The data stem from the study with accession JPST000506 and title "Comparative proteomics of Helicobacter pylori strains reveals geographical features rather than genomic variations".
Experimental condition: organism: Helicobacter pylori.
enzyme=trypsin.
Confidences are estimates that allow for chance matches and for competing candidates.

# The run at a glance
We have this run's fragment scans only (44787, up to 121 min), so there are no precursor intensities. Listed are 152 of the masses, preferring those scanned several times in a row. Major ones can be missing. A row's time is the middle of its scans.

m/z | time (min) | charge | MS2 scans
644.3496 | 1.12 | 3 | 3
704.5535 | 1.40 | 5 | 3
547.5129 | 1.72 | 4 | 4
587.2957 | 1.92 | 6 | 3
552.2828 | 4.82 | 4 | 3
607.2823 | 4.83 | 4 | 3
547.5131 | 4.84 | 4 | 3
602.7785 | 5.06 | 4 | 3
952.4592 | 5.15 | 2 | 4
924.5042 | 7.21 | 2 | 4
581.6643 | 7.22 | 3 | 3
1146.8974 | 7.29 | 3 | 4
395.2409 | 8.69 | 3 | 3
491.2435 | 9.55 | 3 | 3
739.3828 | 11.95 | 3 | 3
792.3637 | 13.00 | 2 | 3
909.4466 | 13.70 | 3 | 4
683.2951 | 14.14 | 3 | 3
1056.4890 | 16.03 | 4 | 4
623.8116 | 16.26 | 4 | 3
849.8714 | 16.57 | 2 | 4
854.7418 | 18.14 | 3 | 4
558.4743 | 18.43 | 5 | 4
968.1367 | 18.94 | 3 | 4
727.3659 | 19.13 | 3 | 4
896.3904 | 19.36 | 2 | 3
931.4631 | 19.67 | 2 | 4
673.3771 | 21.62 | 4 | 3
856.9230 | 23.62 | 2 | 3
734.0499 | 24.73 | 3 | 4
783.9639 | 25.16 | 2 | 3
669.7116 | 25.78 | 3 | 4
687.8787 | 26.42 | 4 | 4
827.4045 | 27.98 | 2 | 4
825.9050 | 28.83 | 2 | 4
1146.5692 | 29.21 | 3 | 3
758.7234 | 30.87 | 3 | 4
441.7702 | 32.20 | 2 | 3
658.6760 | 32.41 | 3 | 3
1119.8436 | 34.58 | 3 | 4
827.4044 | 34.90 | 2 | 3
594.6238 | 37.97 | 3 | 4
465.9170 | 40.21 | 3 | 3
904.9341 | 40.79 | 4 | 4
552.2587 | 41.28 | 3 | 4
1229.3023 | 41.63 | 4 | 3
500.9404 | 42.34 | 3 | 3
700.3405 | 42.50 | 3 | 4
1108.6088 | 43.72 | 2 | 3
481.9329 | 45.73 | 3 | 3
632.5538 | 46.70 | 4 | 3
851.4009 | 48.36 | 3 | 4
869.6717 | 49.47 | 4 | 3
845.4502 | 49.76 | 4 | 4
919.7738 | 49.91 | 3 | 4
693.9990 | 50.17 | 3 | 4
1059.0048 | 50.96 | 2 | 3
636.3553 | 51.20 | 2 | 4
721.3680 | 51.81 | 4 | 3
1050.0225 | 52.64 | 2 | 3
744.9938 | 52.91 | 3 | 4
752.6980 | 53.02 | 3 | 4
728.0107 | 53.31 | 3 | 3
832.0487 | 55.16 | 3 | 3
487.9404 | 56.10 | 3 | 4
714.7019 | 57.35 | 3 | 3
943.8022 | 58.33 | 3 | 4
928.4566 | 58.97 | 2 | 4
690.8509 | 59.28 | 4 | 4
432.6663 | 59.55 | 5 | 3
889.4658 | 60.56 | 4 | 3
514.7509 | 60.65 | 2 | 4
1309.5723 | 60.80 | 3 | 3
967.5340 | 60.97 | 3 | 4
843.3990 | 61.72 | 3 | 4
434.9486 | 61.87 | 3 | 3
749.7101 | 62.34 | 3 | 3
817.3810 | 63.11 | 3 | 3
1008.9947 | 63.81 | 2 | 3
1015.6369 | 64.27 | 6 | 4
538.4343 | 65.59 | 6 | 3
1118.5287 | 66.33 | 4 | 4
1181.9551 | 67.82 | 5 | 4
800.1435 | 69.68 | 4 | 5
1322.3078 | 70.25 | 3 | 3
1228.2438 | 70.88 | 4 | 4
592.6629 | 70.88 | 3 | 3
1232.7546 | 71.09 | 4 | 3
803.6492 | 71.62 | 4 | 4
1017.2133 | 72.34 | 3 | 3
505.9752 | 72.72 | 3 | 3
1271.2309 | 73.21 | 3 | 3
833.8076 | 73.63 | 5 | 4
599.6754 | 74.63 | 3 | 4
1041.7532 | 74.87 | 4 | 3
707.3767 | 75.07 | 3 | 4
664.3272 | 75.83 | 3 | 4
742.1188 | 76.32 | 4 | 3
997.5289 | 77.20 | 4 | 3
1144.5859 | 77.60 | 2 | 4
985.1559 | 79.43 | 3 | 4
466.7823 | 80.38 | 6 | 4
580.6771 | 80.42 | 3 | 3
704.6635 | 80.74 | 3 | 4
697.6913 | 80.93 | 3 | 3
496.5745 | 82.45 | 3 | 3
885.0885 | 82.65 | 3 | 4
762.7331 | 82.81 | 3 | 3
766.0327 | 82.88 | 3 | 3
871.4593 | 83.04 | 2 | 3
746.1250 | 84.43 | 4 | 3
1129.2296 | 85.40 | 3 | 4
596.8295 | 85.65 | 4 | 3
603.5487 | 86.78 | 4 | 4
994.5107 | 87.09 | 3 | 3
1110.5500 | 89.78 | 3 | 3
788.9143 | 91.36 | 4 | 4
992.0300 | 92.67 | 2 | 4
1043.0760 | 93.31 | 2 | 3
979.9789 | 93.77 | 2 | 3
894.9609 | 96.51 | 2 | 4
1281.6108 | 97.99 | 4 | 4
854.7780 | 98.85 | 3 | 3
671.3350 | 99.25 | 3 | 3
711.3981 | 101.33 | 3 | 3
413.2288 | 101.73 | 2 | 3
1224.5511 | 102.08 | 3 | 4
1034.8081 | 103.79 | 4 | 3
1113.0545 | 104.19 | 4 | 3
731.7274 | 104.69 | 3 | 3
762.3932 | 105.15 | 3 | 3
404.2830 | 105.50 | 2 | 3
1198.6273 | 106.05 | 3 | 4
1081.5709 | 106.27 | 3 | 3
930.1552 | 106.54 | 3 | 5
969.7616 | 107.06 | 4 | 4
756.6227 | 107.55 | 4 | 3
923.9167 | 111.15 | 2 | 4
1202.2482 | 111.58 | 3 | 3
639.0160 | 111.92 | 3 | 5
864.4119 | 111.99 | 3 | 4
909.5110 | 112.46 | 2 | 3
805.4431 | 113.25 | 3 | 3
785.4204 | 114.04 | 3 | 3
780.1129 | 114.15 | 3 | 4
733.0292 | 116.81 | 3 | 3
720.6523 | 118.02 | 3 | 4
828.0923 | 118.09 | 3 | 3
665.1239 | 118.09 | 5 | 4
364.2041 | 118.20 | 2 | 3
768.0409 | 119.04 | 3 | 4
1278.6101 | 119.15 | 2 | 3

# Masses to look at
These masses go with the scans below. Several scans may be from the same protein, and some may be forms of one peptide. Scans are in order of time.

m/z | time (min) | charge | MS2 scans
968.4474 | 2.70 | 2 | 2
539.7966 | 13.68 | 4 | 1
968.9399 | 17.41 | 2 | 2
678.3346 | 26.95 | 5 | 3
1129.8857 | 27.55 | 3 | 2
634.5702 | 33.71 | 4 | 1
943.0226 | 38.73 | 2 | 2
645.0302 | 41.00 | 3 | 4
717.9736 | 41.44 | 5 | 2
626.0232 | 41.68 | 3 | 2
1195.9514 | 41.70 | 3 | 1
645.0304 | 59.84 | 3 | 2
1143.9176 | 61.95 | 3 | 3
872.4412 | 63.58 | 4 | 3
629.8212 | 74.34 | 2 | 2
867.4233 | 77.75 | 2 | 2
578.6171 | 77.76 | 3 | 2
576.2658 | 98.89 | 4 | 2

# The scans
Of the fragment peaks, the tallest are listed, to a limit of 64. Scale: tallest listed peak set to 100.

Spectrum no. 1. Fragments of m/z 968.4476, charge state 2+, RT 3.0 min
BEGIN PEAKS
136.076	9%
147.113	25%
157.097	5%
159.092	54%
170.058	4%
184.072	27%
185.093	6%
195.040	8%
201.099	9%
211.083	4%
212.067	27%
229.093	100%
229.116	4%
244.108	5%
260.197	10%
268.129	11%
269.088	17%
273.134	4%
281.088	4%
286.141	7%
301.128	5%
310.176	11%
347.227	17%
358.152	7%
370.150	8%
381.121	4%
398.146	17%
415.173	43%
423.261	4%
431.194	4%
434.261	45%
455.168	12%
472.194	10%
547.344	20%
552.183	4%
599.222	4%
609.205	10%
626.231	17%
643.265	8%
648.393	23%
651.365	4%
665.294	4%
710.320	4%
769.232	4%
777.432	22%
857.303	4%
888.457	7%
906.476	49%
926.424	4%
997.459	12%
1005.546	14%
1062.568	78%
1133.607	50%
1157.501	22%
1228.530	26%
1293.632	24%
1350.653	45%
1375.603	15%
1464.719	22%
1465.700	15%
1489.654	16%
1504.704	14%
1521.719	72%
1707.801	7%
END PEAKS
Peak identities:
m/z 147.113: y1
m/z 260.197: y2
m/z 347.227: y3
m/z 434.261: y4
m/z 547.344: y5
m/z 648.393: y6
m/z 777.432: y7
m/z 906.476: y8
m/z 1005.546: y9
m/z 1062.568: y10
m/z 1133.607: y11
m/z 1293.632: y12
m/z 1350.653: y13
m/z 1521.719: y15
m/z 1707.801: y16
m/z 229.093: b2
m/z 415.173: b3
m/z 472.194: b4
m/z 643.265: b6
m/z 1504.704: y15-NH3
m/z 211.083: b2-H2O
m/z 212.067: b2-NH3
m/z 398.146: b3-NH3
m/z 455.168: b4-NH3
m/z 626.231: b6-NH3
m/z 857.303: b8-NH3
m/z 201.099: a2
m/z 157.097: GV internal
m/z 229.116: VE internal
m/z 244.108: WG internal
m/z 273.134: NW-CO internal
m/z 301.128: NW internal
m/z 358.152: NWG internal
m/z 159.092: W immonium
Putative peptide: NNWGNGC[Carbamidomethyl]AGVEETLSSLK (very strong, 99%)
Likely also present: SPTYNFAC[Carbamidomethyl]AC[Carbamidomethyl]DDLLYK, 2+, precursor 969.42. Ions: b2 185.093, b3 286.141, y2 310.176, y3 423.261, y7 926.424, y8 997.459, y9 1157.501, y10 1228.530, y11 1375.603, y12 1489.654

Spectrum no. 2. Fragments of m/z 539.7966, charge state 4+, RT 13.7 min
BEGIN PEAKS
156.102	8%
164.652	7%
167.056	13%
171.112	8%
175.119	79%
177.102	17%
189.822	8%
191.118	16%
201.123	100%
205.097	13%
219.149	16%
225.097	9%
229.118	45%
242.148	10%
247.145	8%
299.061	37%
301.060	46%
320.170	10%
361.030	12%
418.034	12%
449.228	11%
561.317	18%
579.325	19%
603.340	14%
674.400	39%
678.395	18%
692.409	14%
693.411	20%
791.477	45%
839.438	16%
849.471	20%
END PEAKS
Peak identities:
m/z 175.119: y1
m/z 171.112: b2
m/z 242.148: b3
m/z 579.325: b6
m/z 692.409: b7
m/z 791.477: b8
m/z 839.438: y7-NH3
m/z 561.317: b6-H2O
m/z 674.400: b7-H2O
Putative peptide: IGAIHSIVFAGFSPEALRDR (strong, 90%)

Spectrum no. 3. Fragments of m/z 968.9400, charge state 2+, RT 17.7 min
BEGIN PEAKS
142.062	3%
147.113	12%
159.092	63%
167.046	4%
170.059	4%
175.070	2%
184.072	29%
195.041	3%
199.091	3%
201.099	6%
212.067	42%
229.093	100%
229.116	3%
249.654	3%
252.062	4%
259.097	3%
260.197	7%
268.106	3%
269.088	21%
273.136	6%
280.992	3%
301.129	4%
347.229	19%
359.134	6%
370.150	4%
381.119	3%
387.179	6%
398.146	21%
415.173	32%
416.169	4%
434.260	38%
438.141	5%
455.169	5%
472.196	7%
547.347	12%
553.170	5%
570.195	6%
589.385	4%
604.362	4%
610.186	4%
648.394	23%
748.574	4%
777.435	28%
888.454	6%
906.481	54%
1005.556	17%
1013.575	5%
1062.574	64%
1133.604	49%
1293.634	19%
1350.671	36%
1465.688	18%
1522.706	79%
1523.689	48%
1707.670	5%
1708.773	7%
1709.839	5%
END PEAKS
Relative to scan 1, the neutral mass is about 0.98 Da heavier. Shared peaks include scan 1's y6, y7, y8, y9, y10, y11, y12 and y13. Moved by the same mass: that scan's y15 to 1522.706, y16 to 1708.773.
Peak identities:
m/z 147.113: y1
m/z 260.197: y2
m/z 347.229: y3
m/z 434.260: y4
m/z 547.347: y5
m/z 648.394: y6
m/z 777.435: y7
m/z 906.481: y8
m/z 1005.556: y9
m/z 1062.574: y10
m/z 1133.604: y11
m/z 1293.634: y12
m/z 1350.671: y13
m/z 1465.688: y14
m/z 1522.706: y15
m/z 1708.773: y16
m/z 229.093: b2
m/z 415.173: b3
m/z 472.196: b4
m/z 212.067: b2-NH3
m/z 398.146: b3-NH3
m/z 455.169: b4-NH3
m/z 570.195: b5-NH3
m/z 201.099: a2
m/z 387.179: a3
m/z 175.070: SS internal
m/z 273.136: NW-CO internal
m/z 301.129: NW internal
m/z 359.134: WGN[Deamidated] internal
m/z 159.092: W immonium
Putative peptide: NNWGN[Deamidated]GC[Carbamidomethyl]AGVEETLSSLK (very strong, 99%)

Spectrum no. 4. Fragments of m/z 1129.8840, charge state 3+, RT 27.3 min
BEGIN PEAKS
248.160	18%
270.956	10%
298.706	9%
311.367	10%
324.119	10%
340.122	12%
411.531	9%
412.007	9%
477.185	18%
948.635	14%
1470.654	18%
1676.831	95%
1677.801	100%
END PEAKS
Peak identities:
m/z 248.160: y2
m/z 1676.831: y14
m/z 340.122: b3
m/z 477.185: b4
m/z 1470.654: b14
Putative peptide: DSHHAAQHGMELGVKIPTINTNYYSFLDTK (weak, 60%) or anything else (weak, 40%)

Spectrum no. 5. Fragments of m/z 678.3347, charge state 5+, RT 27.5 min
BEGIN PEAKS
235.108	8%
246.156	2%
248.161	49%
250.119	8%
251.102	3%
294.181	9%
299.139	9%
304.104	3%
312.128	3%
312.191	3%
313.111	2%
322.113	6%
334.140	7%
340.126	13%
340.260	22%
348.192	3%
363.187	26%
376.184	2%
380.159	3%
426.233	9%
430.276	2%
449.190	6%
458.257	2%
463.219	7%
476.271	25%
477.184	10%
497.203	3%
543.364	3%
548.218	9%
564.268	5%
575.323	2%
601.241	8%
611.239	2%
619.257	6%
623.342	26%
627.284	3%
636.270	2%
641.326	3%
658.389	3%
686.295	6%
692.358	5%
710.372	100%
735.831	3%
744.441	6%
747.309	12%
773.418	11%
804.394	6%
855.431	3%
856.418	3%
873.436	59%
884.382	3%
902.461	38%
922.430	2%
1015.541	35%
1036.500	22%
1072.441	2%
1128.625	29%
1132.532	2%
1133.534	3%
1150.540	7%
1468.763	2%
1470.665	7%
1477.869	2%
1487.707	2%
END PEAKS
Peak identities:
m/z 248.161: y2
m/z 363.187: y3
m/z 476.271: y4
m/z 623.342: y5
m/z 710.372: y6
m/z 873.436: y7
m/z 1036.500: y8
m/z 1150.540: y9
m/z 340.126: b3
m/z 477.184: b4
m/z 548.218: b5
m/z 619.257: b6
m/z 747.309: b7
m/z 884.382: b8
m/z 1072.441: b10
m/z 601.241: b11^2
m/z 686.295: b13^2
m/z 1470.665: b14
m/z 735.831: b14^2
m/z 856.418: b16^2
m/z 922.430: b25^3
m/z 458.257: y4-H2O
m/z 692.358: y6-H2O
m/z 855.431: y7-H2O
m/z 1132.532: y9-H2O
m/z 322.113: b3-H2O
m/z 312.128: a3
m/z 449.190: a4
m/z 235.108: SF internal
m/z 251.102: YS internal
m/z 294.181: IPT-H2O internal
m/z 312.191: IPT internal
m/z 348.192: SFL internal
m/z 376.184: FLD internal
m/z 426.233: PTIN internal
m/z 463.219: SFLD internal
m/z 641.326: PTINTN internal
m/z 1133.534: y9-H2O isotope
Putative peptide: DSHHAAQHGMELGVKIPTINTNYYSFLDTK (very strong, 99%)

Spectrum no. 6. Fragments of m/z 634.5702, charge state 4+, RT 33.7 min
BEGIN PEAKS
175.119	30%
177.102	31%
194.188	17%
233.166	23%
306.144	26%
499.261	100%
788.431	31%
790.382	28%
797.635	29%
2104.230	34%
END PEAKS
Peak identities:
m/z 175.119: y1
m/z 499.261: b4
m/z 790.382: b6
Putative peptide: DRLNYQQDGDSLEALRPFLER (weak, 60%) or anything else (weak, 40%)

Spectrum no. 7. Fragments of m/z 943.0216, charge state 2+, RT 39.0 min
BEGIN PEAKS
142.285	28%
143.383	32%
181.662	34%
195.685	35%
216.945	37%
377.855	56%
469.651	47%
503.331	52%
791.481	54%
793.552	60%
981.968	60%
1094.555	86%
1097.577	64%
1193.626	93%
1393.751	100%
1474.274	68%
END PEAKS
Peak identities:
m/z 1094.555: y10
m/z 1193.626: y11
m/z 1393.751: y13
m/z 791.481: b8
Putative peptide: IGAIHSIVFAGFSPEALR (weak, 60%) or anything else (weak, 40%)

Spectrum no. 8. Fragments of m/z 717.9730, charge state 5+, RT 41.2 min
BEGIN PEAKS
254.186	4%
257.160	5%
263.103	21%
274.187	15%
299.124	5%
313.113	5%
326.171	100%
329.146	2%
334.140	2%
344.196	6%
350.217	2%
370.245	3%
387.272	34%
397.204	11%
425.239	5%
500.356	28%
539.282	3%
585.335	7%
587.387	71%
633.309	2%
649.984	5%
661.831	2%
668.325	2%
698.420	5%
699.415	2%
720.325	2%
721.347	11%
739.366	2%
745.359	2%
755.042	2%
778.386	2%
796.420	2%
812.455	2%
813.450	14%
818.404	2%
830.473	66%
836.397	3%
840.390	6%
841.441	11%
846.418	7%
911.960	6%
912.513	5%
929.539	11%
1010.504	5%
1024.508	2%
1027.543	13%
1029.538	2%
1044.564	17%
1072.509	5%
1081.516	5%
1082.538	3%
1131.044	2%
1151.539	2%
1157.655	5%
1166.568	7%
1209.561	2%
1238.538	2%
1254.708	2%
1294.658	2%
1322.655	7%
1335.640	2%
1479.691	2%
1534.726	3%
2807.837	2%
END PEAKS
Peak identities:
m/z 274.187: y2
m/z 387.272: y3
m/z 500.356: y4
m/z 587.387: y5
m/z 830.473: y7
m/z 929.539: y8
m/z 1044.564: y9
m/z 1157.655: y10
m/z 1254.708: y11
m/z 585.335: b5
m/z 745.359: b6
m/z 846.418: b7
m/z 1072.509: b9
m/z 1209.561: b10
m/z 1322.655: b11
m/z 661.831: b11^2
m/z 1534.726: b13
m/z 836.397: b14^2
m/z 649.984: b16^3
m/z 1081.516: b18^2
m/z 721.347: b18^3
m/z 1131.044: b19^2
m/z 1166.568: b20^2
m/z 257.160: y2-NH3
m/z 370.245: y3-NH3
m/z 698.420: y6-H2O
m/z 699.415: y6-NH3
m/z 812.455: y7-H2O
m/z 813.450: y7-NH3
m/z 912.513: y8-NH3
m/z 1027.543: y9-NH3
m/z 1294.658: a11
m/z 326.171: LPD internal
m/z 329.146: DVN internal
m/z 425.239: PLDV internal
m/z 539.282: PLDVN internal
m/z 668.325: PLDVNE internal
Putative peptide: RISVEC[Carbamidomethyl]TPEHLPDHYLVDVAPLDVNESILVR (very strong, 99%)

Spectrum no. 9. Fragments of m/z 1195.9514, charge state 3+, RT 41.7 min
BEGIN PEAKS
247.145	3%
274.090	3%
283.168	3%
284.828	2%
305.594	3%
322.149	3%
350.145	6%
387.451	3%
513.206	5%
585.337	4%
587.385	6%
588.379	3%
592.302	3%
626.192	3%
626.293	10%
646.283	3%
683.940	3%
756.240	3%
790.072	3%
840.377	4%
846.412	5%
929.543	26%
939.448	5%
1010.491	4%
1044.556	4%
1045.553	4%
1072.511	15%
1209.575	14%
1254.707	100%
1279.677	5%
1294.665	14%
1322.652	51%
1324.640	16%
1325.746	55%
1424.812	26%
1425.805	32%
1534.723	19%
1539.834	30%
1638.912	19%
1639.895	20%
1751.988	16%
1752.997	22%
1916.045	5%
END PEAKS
Same neutral mass as scan 8, at another charge. The peaks in common include scan 8's b9, b10, b11, b13, y5, y8, y9 and y11.
Peak identities:
m/z 587.385: y5
m/z 929.543: y8
m/z 1044.556: y9
m/z 1254.707: y11
m/z 1325.746: y12
m/z 1424.812: y13
m/z 1539.834: y14
m/z 1638.912: y15
m/z 1751.988: y16
m/z 585.337: b5
m/z 846.412: b7
m/z 1072.511: b9
m/z 1209.575: b10
m/z 1322.652: b11
m/z 1534.723: b13
m/z 1294.665: a11
m/z 350.145: PDH internal
m/z 513.206: PDHY internal
m/z 626.293: PDHYL internal
m/z 1045.553: y9 isotope
m/z 1425.805: y13 isotope
m/z 1752.997: y16 isotope
Putative peptide: RISVEC[Carbamidomethyl]TPEHLPDHYLVDVAPLDVNESILVR (very strong, 99%)

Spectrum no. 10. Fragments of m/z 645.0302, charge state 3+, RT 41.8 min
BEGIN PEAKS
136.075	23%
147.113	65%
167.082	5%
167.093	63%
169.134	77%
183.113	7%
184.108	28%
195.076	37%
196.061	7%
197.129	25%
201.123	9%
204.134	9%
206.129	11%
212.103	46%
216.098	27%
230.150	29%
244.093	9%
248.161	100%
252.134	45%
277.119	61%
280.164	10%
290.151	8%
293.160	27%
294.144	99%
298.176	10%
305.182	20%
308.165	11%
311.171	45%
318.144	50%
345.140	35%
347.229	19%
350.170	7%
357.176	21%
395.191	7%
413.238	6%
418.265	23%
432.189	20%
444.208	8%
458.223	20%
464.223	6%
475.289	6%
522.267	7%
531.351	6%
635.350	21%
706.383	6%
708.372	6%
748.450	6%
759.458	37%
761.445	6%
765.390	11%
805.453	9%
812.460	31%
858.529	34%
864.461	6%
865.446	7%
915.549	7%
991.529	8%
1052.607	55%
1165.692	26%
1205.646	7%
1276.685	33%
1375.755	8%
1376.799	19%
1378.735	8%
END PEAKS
Peak identities:
m/z 147.113: y1
m/z 248.161: y2
m/z 347.229: y3
m/z 418.265: y4
m/z 531.351: y5
m/z 759.458: y7
m/z 858.529: y8
m/z 1052.607: y9
m/z 1165.692: y10
m/z 212.103: b2
m/z 311.171: b3
m/z 230.150: y2-H2O
m/z 201.123: y4-NH3^2
m/z 195.076: b2-NH3
m/z 293.160: b3-H2O
m/z 294.144: b3-NH3
m/z 395.191: b4-NH3
m/z 184.108: a2
m/z 169.134: PV-CO internal
m/z 197.129: PV internal
m/z 216.098: TN internal
m/z 244.093: NE internal
m/z 280.164: PVT-H2O internal
m/z 298.176: PVT internal
m/z 345.140: TNE internal
m/z 357.176: NEL internal
m/z 413.238: DLLA internal
m/z 444.208: VTNE internal
m/z 458.223: TNEL internal
m/z 522.267: IH[Carbamidomethyl]VD internal
Putative peptide: NPVTNELIH[Carbamidomethyl]VDLLAVTK (moderate, 75%) or anything else (very weak, 25%)

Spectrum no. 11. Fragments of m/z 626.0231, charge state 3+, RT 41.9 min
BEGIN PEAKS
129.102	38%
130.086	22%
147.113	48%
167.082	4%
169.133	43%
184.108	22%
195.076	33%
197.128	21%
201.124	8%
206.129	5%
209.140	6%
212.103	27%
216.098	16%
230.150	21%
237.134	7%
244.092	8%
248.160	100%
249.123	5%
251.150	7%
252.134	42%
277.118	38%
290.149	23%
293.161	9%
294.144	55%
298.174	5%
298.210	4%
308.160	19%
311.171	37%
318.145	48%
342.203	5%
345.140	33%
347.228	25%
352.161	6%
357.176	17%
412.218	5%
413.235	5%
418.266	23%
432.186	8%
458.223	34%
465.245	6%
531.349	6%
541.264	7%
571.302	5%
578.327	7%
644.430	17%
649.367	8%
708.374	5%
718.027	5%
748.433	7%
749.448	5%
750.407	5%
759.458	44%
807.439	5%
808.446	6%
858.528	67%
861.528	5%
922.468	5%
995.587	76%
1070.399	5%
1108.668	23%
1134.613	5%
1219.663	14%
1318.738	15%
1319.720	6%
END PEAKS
Peak identities:
m/z 147.113: y1
m/z 248.160: y2
m/z 347.228: y3
m/z 418.266: y4
m/z 531.349: y5
m/z 644.430: y6
m/z 759.458: y7
m/z 858.528: y8
m/z 995.587: y9
m/z 1108.668: y10
m/z 212.103: b2
m/z 311.171: b3
m/z 412.218: b4
m/z 129.102: y1-H2O
m/z 130.086: y1-NH3
m/z 230.150: y2-H2O
m/z 201.124: y4-NH3^2
m/z 195.076: b2-NH3
m/z 293.161: b3-H2O
m/z 294.144: b3-NH3
m/z 184.108: a2
m/z 169.133: PV-CO internal
m/z 197.128: PV internal
m/z 209.140: HV-CO internal
m/z 216.098: TN internal
m/z 237.134: HV internal
m/z 244.092: NE internal
m/z 251.150: IH internal
m/z 298.174: PVT internal
m/z 298.210: LLA internal
m/z 342.203: DLL internal
m/z 345.140: TNE internal
m/z 352.161: HVD internal
m/z 357.176: NEL internal
m/z 458.223: TNEL internal
m/z 465.245: IHVD internal
m/z 541.264: PVTNE internal
Putative peptide: NPVTNELIHVDLLAVTK (very strong, 99%)

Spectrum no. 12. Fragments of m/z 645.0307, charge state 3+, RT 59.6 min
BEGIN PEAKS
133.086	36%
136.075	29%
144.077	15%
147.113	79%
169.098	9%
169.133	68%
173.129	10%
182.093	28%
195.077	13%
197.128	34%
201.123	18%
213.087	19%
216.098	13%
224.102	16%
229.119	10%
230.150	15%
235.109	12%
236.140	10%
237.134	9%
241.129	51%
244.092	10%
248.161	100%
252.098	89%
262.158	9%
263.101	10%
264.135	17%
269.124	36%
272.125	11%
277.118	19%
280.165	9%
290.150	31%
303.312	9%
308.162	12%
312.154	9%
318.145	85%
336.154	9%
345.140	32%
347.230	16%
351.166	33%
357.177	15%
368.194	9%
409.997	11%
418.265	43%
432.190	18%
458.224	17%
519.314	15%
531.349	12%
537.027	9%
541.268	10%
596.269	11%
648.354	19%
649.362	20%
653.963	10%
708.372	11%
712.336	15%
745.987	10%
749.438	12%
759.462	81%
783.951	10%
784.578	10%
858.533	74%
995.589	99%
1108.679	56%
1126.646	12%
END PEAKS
Compared with scan 11, this peptide measures about 57.02 Da heavier. The peaks in common include that scan's y2, y3, y4, y5, y7, y8, y9 and y10. Moved by the same mass: that scan's b2 to 269.124, b3 to 368.194.
Peak identities:
m/z 147.113: y1
m/z 248.161: y2
m/z 347.230: y3
m/z 418.265: y4
m/z 531.349: y5
m/z 759.462: y7
m/z 858.533: y8
m/z 995.589: y9
m/z 1108.679: y10
m/z 269.124: b2
m/z 368.194: b3
m/z 712.336: b6
m/z 230.150: y2-H2O
m/z 201.123: y4-NH3^2
m/z 252.098: b2-NH3
m/z 351.166: b3-NH3
m/z 144.077: a1
m/z 241.129: a2
m/z 169.133: PV-CO internal
m/z 197.128: PV internal
m/z 216.098: TN internal
m/z 229.119: DL internal
m/z 237.134: HV internal
m/z 244.092: NE internal
m/z 345.140: TNE internal
m/z 357.177: NEL internal
m/z 458.224: TNEL internal
Putative peptide: [Carbamidomethyl]-NPVTNELIHVDLLAVTK (weak, 60%) or anything else (weak, 40%)

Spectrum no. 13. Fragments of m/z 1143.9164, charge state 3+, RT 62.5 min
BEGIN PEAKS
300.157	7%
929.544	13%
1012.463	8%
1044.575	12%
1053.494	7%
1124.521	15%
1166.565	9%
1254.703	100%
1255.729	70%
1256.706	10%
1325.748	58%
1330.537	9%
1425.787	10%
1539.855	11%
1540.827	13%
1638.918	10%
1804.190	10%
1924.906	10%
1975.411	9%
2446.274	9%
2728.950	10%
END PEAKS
Against scan 8, the neutral mass is about 156.10 Da lighter. The peaks in common include that scan's y8, y9 and y11. Shifted by that mass: that scan's b11 to 1166.565 (b10 here).
Peak identities:
m/z 929.544: y8
m/z 1044.575: y9
m/z 1254.703: y11
m/z 1325.748: y12
m/z 1539.855: y14
m/z 1638.918: y15
m/z 1053.494: b9
m/z 1166.565: b10
Putative peptide: ISVEC[Carbamidomethyl]TPEHLPDHYLVDVAPLDVNESILVR (weak, 60%) or anything else (weak, 40%)

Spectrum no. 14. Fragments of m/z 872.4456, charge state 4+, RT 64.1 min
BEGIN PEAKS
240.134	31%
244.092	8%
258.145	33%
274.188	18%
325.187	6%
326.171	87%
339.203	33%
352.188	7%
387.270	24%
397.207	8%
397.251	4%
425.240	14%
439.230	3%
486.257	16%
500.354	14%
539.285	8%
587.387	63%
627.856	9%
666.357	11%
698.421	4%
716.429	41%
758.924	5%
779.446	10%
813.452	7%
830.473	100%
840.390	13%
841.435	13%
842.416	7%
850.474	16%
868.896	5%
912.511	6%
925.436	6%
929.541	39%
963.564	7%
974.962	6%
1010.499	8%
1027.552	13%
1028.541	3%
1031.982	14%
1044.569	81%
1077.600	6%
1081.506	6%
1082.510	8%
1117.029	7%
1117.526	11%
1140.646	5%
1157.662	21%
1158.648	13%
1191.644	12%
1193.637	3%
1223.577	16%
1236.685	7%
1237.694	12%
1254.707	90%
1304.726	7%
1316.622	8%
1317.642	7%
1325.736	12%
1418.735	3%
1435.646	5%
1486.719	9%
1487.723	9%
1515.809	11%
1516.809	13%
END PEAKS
Against scan 8, this peptide measures about 99.08 Da lighter. The peaks in common include scan 8's y3, y4, y5, y7, y8, y9, y10 and y11. Shifted by that mass, divided by the ion's charge: scan 8's b5 to 486.257 (b4 here), b11 to 1223.577 (b10 here), b13 to 1435.646 (b12 here), b18^2 to 1031.982 (b17^2 here), b19^2 to 1081.506 (b18^2 here).
Peak identities:
m/z 274.188: y2
m/z 387.270: y3
m/z 500.354: y4
m/z 587.387: y5
m/z 716.429: y6
m/z 830.473: y7
m/z 929.541: y8
m/z 1044.569: y9
m/z 1157.662: y10
m/z 1254.707: y11
m/z 627.856: y11^2
m/z 1325.736: y12
m/z 258.145: b2
m/z 486.257: b4
m/z 1223.577: b10
m/z 1435.646: b12
m/z 1031.982: b17^2
m/z 1081.506: b18^2
m/z 1117.029: b19^2
m/z 698.421: y6-H2O
m/z 813.452: y7-NH3
m/z 912.511: y8-NH3
m/z 1027.552: y9-NH3
m/z 1236.685: y11-H2O
m/z 240.134: b2-H2O
m/z 339.203: b3-H2O
m/z 244.092: NE internal
m/z 326.171: LPD internal
m/z 397.207: APLD internal
m/z 425.240: PLDV internal
m/z 539.285: PLDVN internal
m/z 1117.526: b19^2 isotope
Putative peptide: [Carbamidomethyl]-ISVEC[Carbamidomethyl]TPEHLPDHYLVDVAPLDVNESILVR (moderate, 70%) or anything else (very weak, 30%)

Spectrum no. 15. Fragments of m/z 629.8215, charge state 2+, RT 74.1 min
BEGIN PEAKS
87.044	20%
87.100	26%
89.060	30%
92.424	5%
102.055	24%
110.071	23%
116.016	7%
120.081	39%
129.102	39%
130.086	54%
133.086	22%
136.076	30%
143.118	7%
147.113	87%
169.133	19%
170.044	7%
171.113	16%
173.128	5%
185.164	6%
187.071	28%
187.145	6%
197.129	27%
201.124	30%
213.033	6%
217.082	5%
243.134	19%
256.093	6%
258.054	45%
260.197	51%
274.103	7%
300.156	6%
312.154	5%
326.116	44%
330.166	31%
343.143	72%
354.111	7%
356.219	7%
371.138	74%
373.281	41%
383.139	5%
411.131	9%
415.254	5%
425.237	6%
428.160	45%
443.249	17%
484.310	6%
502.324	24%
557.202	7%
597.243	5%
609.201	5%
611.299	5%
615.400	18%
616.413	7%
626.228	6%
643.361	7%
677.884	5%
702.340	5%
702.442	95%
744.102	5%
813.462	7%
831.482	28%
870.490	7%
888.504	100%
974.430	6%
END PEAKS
Peak identities:
m/z 147.113: y1
m/z 260.197: y2
m/z 373.281: y3
m/z 502.324: y4
m/z 702.442: y6
m/z 831.482: y7
m/z 888.504: y8
m/z 258.054: b2
m/z 371.138: b3
m/z 428.160: b4
m/z 557.202: b5
m/z 129.102: y1-H2O
m/z 130.086: y1-NH3
m/z 484.310: y4-H2O
m/z 870.490: y8-H2O
m/z 354.111: b3-NH3
m/z 411.131: b4-NH3
m/z 626.228: b6-H2O
m/z 343.143: a3
m/z 143.118: LG-CO internal
m/z 171.113: LG internal
m/z 173.128: SL-CO internal
m/z 187.071: GE internal
m/z 201.124: SL internal
m/z 217.082: ES internal
m/z 243.134: LE internal
m/z 256.093: GES-H2O internal
m/z 274.103: GES internal
m/z 300.156: LGE internal
m/z 312.154: ESL-H2O internal
m/z 330.166: ESL internal
m/z 356.219: LEL internal
m/z 443.249: SLEL internal
m/z 102.055: E immonium
Putative peptide: C[Carbamidomethyl]N[Ammonia-loss]LGESLELLK (moderate, 75%) or anything else (very weak, 25%)

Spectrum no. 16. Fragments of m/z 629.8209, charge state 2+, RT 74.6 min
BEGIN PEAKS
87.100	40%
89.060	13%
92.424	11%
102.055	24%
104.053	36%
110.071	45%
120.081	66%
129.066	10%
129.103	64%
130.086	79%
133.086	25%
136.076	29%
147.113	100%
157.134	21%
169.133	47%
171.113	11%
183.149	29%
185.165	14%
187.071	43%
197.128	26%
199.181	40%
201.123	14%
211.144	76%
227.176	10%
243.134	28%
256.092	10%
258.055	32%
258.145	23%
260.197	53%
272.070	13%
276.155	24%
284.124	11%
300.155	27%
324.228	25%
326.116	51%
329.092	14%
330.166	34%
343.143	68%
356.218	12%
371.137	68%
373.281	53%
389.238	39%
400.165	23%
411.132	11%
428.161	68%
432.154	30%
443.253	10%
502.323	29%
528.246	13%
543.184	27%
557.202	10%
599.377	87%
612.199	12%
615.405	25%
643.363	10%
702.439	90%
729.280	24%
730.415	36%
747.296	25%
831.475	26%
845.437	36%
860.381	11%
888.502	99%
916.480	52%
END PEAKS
Peak identities:
m/z 147.113: y1
m/z 260.197: y2
m/z 373.281: y3
m/z 502.323: y4
m/z 615.405: y5
m/z 702.439: y6
m/z 831.475: y7
m/z 888.502: y8
m/z 258.055: b2
m/z 371.137: b3
m/z 428.161: b4
m/z 557.202: b5
m/z 129.103: y1-H2O
m/z 130.086: y1-NH3
m/z 411.132: b4-NH3
m/z 343.143: a3
m/z 400.165: a4
m/z 300.155: LGE internal
m/z 330.166: ESL internal
m/z 356.218: LEL internal
m/z 443.253: SLEL internal
m/z 102.055: E immonium
Putative peptide: C[Carbamidomethyl]N[Ammonia-loss]LGESLELLK (moderate, 75%) or anything else (very weak, 25%)

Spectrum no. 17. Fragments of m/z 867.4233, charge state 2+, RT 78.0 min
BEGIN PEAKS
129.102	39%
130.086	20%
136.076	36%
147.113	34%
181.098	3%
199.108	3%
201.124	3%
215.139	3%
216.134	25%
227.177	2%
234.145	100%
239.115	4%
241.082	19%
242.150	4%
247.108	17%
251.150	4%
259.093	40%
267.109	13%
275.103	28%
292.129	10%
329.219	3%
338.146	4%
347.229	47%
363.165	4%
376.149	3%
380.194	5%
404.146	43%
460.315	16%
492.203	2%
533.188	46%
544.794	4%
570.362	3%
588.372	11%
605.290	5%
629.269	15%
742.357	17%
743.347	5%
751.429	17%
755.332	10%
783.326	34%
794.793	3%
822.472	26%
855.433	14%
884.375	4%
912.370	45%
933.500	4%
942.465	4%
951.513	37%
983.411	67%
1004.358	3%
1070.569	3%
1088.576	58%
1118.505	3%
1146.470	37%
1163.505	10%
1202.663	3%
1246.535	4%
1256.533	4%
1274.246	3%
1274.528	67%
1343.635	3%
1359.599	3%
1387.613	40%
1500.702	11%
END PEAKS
Peak identities:
m/z 147.113: y1
m/z 234.145: y2
m/z 347.229: y3
m/z 460.315: y4
m/z 588.372: y5
m/z 751.429: y6
m/z 822.472: y7
m/z 951.513: y8
m/z 1088.576: y9
m/z 544.794: y9^2
m/z 275.103: b2
m/z 404.146: b3
m/z 533.188: b4
m/z 783.326: b6
m/z 912.370: b7
m/z 983.411: b8
m/z 492.203: b8^2
m/z 1146.470: b9
m/z 1274.528: b10
m/z 1387.613: b11
m/z 1500.702: b12
m/z 129.102: y1-H2O
m/z 130.086: y1-NH3
m/z 216.134: y2-H2O
m/z 329.219: y3-H2O
m/z 570.362: y5-H2O
m/z 933.500: y8-H2O
m/z 1070.569: y9-H2O
m/z 1256.533: b10-H2O
m/z 247.108: a2
m/z 376.149: a3
m/z 755.332: a6
m/z 884.375: a7
m/z 1246.535: a10
m/z 201.124: LS internal
m/z 227.177: IL internal
m/z 239.115: HE-CO internal
m/z 241.082: EE-H2O internal
m/z 242.150: QI internal
m/z 251.150: IH internal
m/z 259.093: EE internal
m/z 267.109: HE internal
m/z 292.129: YQ internal
m/z 338.146: HEA internal
m/z 363.165: AYQ internal
m/z 380.194: EIH internal
m/z 136.076: Y immonium
Putative peptide: [Gln->pyro-Glu]-QYEEIHEAYQILSK (very strong, 99%)

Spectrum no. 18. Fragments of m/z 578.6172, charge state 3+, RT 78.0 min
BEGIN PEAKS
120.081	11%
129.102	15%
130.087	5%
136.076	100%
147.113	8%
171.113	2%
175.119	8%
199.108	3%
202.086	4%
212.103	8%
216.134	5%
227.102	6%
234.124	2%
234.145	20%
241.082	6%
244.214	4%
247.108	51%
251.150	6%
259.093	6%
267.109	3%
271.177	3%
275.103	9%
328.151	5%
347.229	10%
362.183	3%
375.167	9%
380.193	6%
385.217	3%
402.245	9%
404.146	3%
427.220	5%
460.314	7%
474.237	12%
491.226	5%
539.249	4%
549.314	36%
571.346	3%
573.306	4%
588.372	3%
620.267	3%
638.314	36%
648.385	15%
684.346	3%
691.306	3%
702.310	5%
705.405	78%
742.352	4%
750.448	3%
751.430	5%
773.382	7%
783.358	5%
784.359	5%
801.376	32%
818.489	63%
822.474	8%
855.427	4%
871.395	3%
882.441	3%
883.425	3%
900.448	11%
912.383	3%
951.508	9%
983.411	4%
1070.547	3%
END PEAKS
The same neutral mass as scan 17, at another charge and at about the same time. Recurring here: scan 17's y1, y2, y3, y4, y5, y6, y7 and y8.
Peak identities:
m/z 147.113: y1
m/z 234.145: y2
m/z 347.229: y3
m/z 460.314: y4
m/z 588.372: y5
m/z 751.430: y6
m/z 822.474: y7
m/z 951.508: y8
m/z 275.103: b2
m/z 404.146: b3
m/z 983.411: b8
m/z 129.102: y1-H2O
m/z 130.087: y1-NH3
m/z 216.134: y2-H2O
m/z 571.346: y5-NH3
m/z 247.108: a2
m/z 362.183: EIH-H2O internal
m/z 380.193: EIH internal
m/z 136.076: Y immonium
Putative peptide: [Gln->pyro-Glu]-QYEEIHEAYQILSK (very strong, 99%)

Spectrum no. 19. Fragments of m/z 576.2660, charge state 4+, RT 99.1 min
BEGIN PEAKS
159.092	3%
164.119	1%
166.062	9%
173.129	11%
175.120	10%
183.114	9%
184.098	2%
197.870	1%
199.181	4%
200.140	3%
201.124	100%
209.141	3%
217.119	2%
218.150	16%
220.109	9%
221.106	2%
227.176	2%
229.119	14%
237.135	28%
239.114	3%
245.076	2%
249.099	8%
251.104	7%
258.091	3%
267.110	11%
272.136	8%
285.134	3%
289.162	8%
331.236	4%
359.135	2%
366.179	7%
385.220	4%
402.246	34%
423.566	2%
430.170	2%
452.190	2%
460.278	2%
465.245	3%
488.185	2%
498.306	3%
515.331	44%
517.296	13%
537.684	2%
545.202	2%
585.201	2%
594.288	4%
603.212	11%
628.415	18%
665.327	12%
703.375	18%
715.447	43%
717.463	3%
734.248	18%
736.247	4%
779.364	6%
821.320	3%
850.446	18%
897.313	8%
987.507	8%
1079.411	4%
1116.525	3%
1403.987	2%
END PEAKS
Peak identities:
m/z 218.150: y2
m/z 331.236: y3
m/z 460.278: y4
m/z 517.296: y5
m/z 703.375: y6
m/z 850.446: y7
m/z 987.507: y8
m/z 229.119: b2
m/z 465.245: b4
m/z 594.288: b5
m/z 665.327: b6
m/z 779.364: b7
m/z 200.140: y2-H2O
m/z 201.124: a2
m/z 366.179: VHE internal
m/z 430.170: YEH internal
m/z 452.190: HEAN internal
m/z 545.202: DYEH internal
m/z 159.092: W immonium
Putative peptide: DLVHEANEDYEHFWGELAK (very strong, 99%)
Likely also present: MPC[Carbamidomethyl]TEDYLSLILNR, 3+, precursor 575.62. Ions: y1 175.120, y2 289.162, y3 402.246, y4 515.331, y5 628.415, y6 715.447, b6 734.248, b7 897.313

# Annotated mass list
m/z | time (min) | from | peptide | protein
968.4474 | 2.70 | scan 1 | NNWGNGC[Carbamidomethyl]AGVEETLSSLK | hopQ
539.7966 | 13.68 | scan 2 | IGAIHSIVFAGFSPEALRDR | acsA
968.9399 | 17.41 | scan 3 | NNWGN[Deamidated]GC[Carbamidomethyl]AGVEETLSSLK | hopQ
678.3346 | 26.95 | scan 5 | DSHHAAQHGMELGVKIPTINTNYYSFLDTK | hopQ
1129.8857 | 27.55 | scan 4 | DSHHAAQHGMELGVKIPTINTNYYSFLDTK (uncertain) | hopQ, if the peptide is right
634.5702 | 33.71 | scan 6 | DRLNYQQDGDSLEALRPFLER (uncertain) | Valyl-tRNA synthetase (A0ABD7CA15), if the peptide is right
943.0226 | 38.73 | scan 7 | IGAIHSIVFAGFSPEALR (uncertain) | acsA, if the peptide is right
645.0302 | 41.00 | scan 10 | NPVTNELIH[Carbamidomethyl]VDLLAVTK (uncertain) | rplY, if the peptide is right
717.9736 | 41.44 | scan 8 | RISVEC[Carbamidomethyl]TPEHLPDHYLVDVAPLDVNESILVR | rplY
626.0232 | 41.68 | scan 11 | NPVTNELIHVDLLAVTK | rplY
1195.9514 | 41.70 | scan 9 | RISVEC[Carbamidomethyl]TPEHLPDHYLVDVAPLDVNESILVR | rplY
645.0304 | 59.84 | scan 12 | [Carbamidomethyl]-NPVTNELIHVDLLAVTK (uncertain) | rplY, if the peptide is right
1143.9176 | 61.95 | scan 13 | ISVEC[Carbamidomethyl]TPEHLPDHYLVDVAPLDVNESILVR (uncertain) | rplY, if the peptide is right
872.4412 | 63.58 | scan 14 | [Carbamidomethyl]-ISVEC[Carbamidomethyl]TPEHLPDHYLVDVAPLDVNESILVR (uncertain) | rplY, if the peptide is right
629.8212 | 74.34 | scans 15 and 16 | C[Carbamidomethyl]N[Ammonia-loss]LGESLELLK (uncertain) | acsA, if the peptide is right
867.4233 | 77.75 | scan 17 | [Gln->pyro-Glu]-QYEEIHEAYQILSK | hopQ
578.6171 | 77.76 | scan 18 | [Gln->pyro-Glu]-QYEEIHEAYQILSK | hopQ
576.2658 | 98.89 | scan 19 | DLVHEANEDYEHFWGELAK | acsA

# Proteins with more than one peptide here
- Scans 1, 3, 5, 17 and 18: 3 peptides of HopQ (hopQ, Q3KRX2). These scans cover residues 182-195, 398-415 and 594-623 of its 640 residues. Scan 4 may belong here too.
- Scans 2 and 19: 2 peptides of Acetyl-coenzyme A synthetase (acsA, A0AAX0RJ35). These scans cover residues 34-52 and 161-180 of its 662 residues. Scans 7, 15 and 16 may belong here too.
- Scans 8, 9 and 11: 2 peptides of Large ribosomal subunit protein bL25 (rplY, A0A1V3B3I8). These scans cover residues 76-92 and 123-153 of its 178 residues. Scans 10, 12, 13 and 14 may belong here too.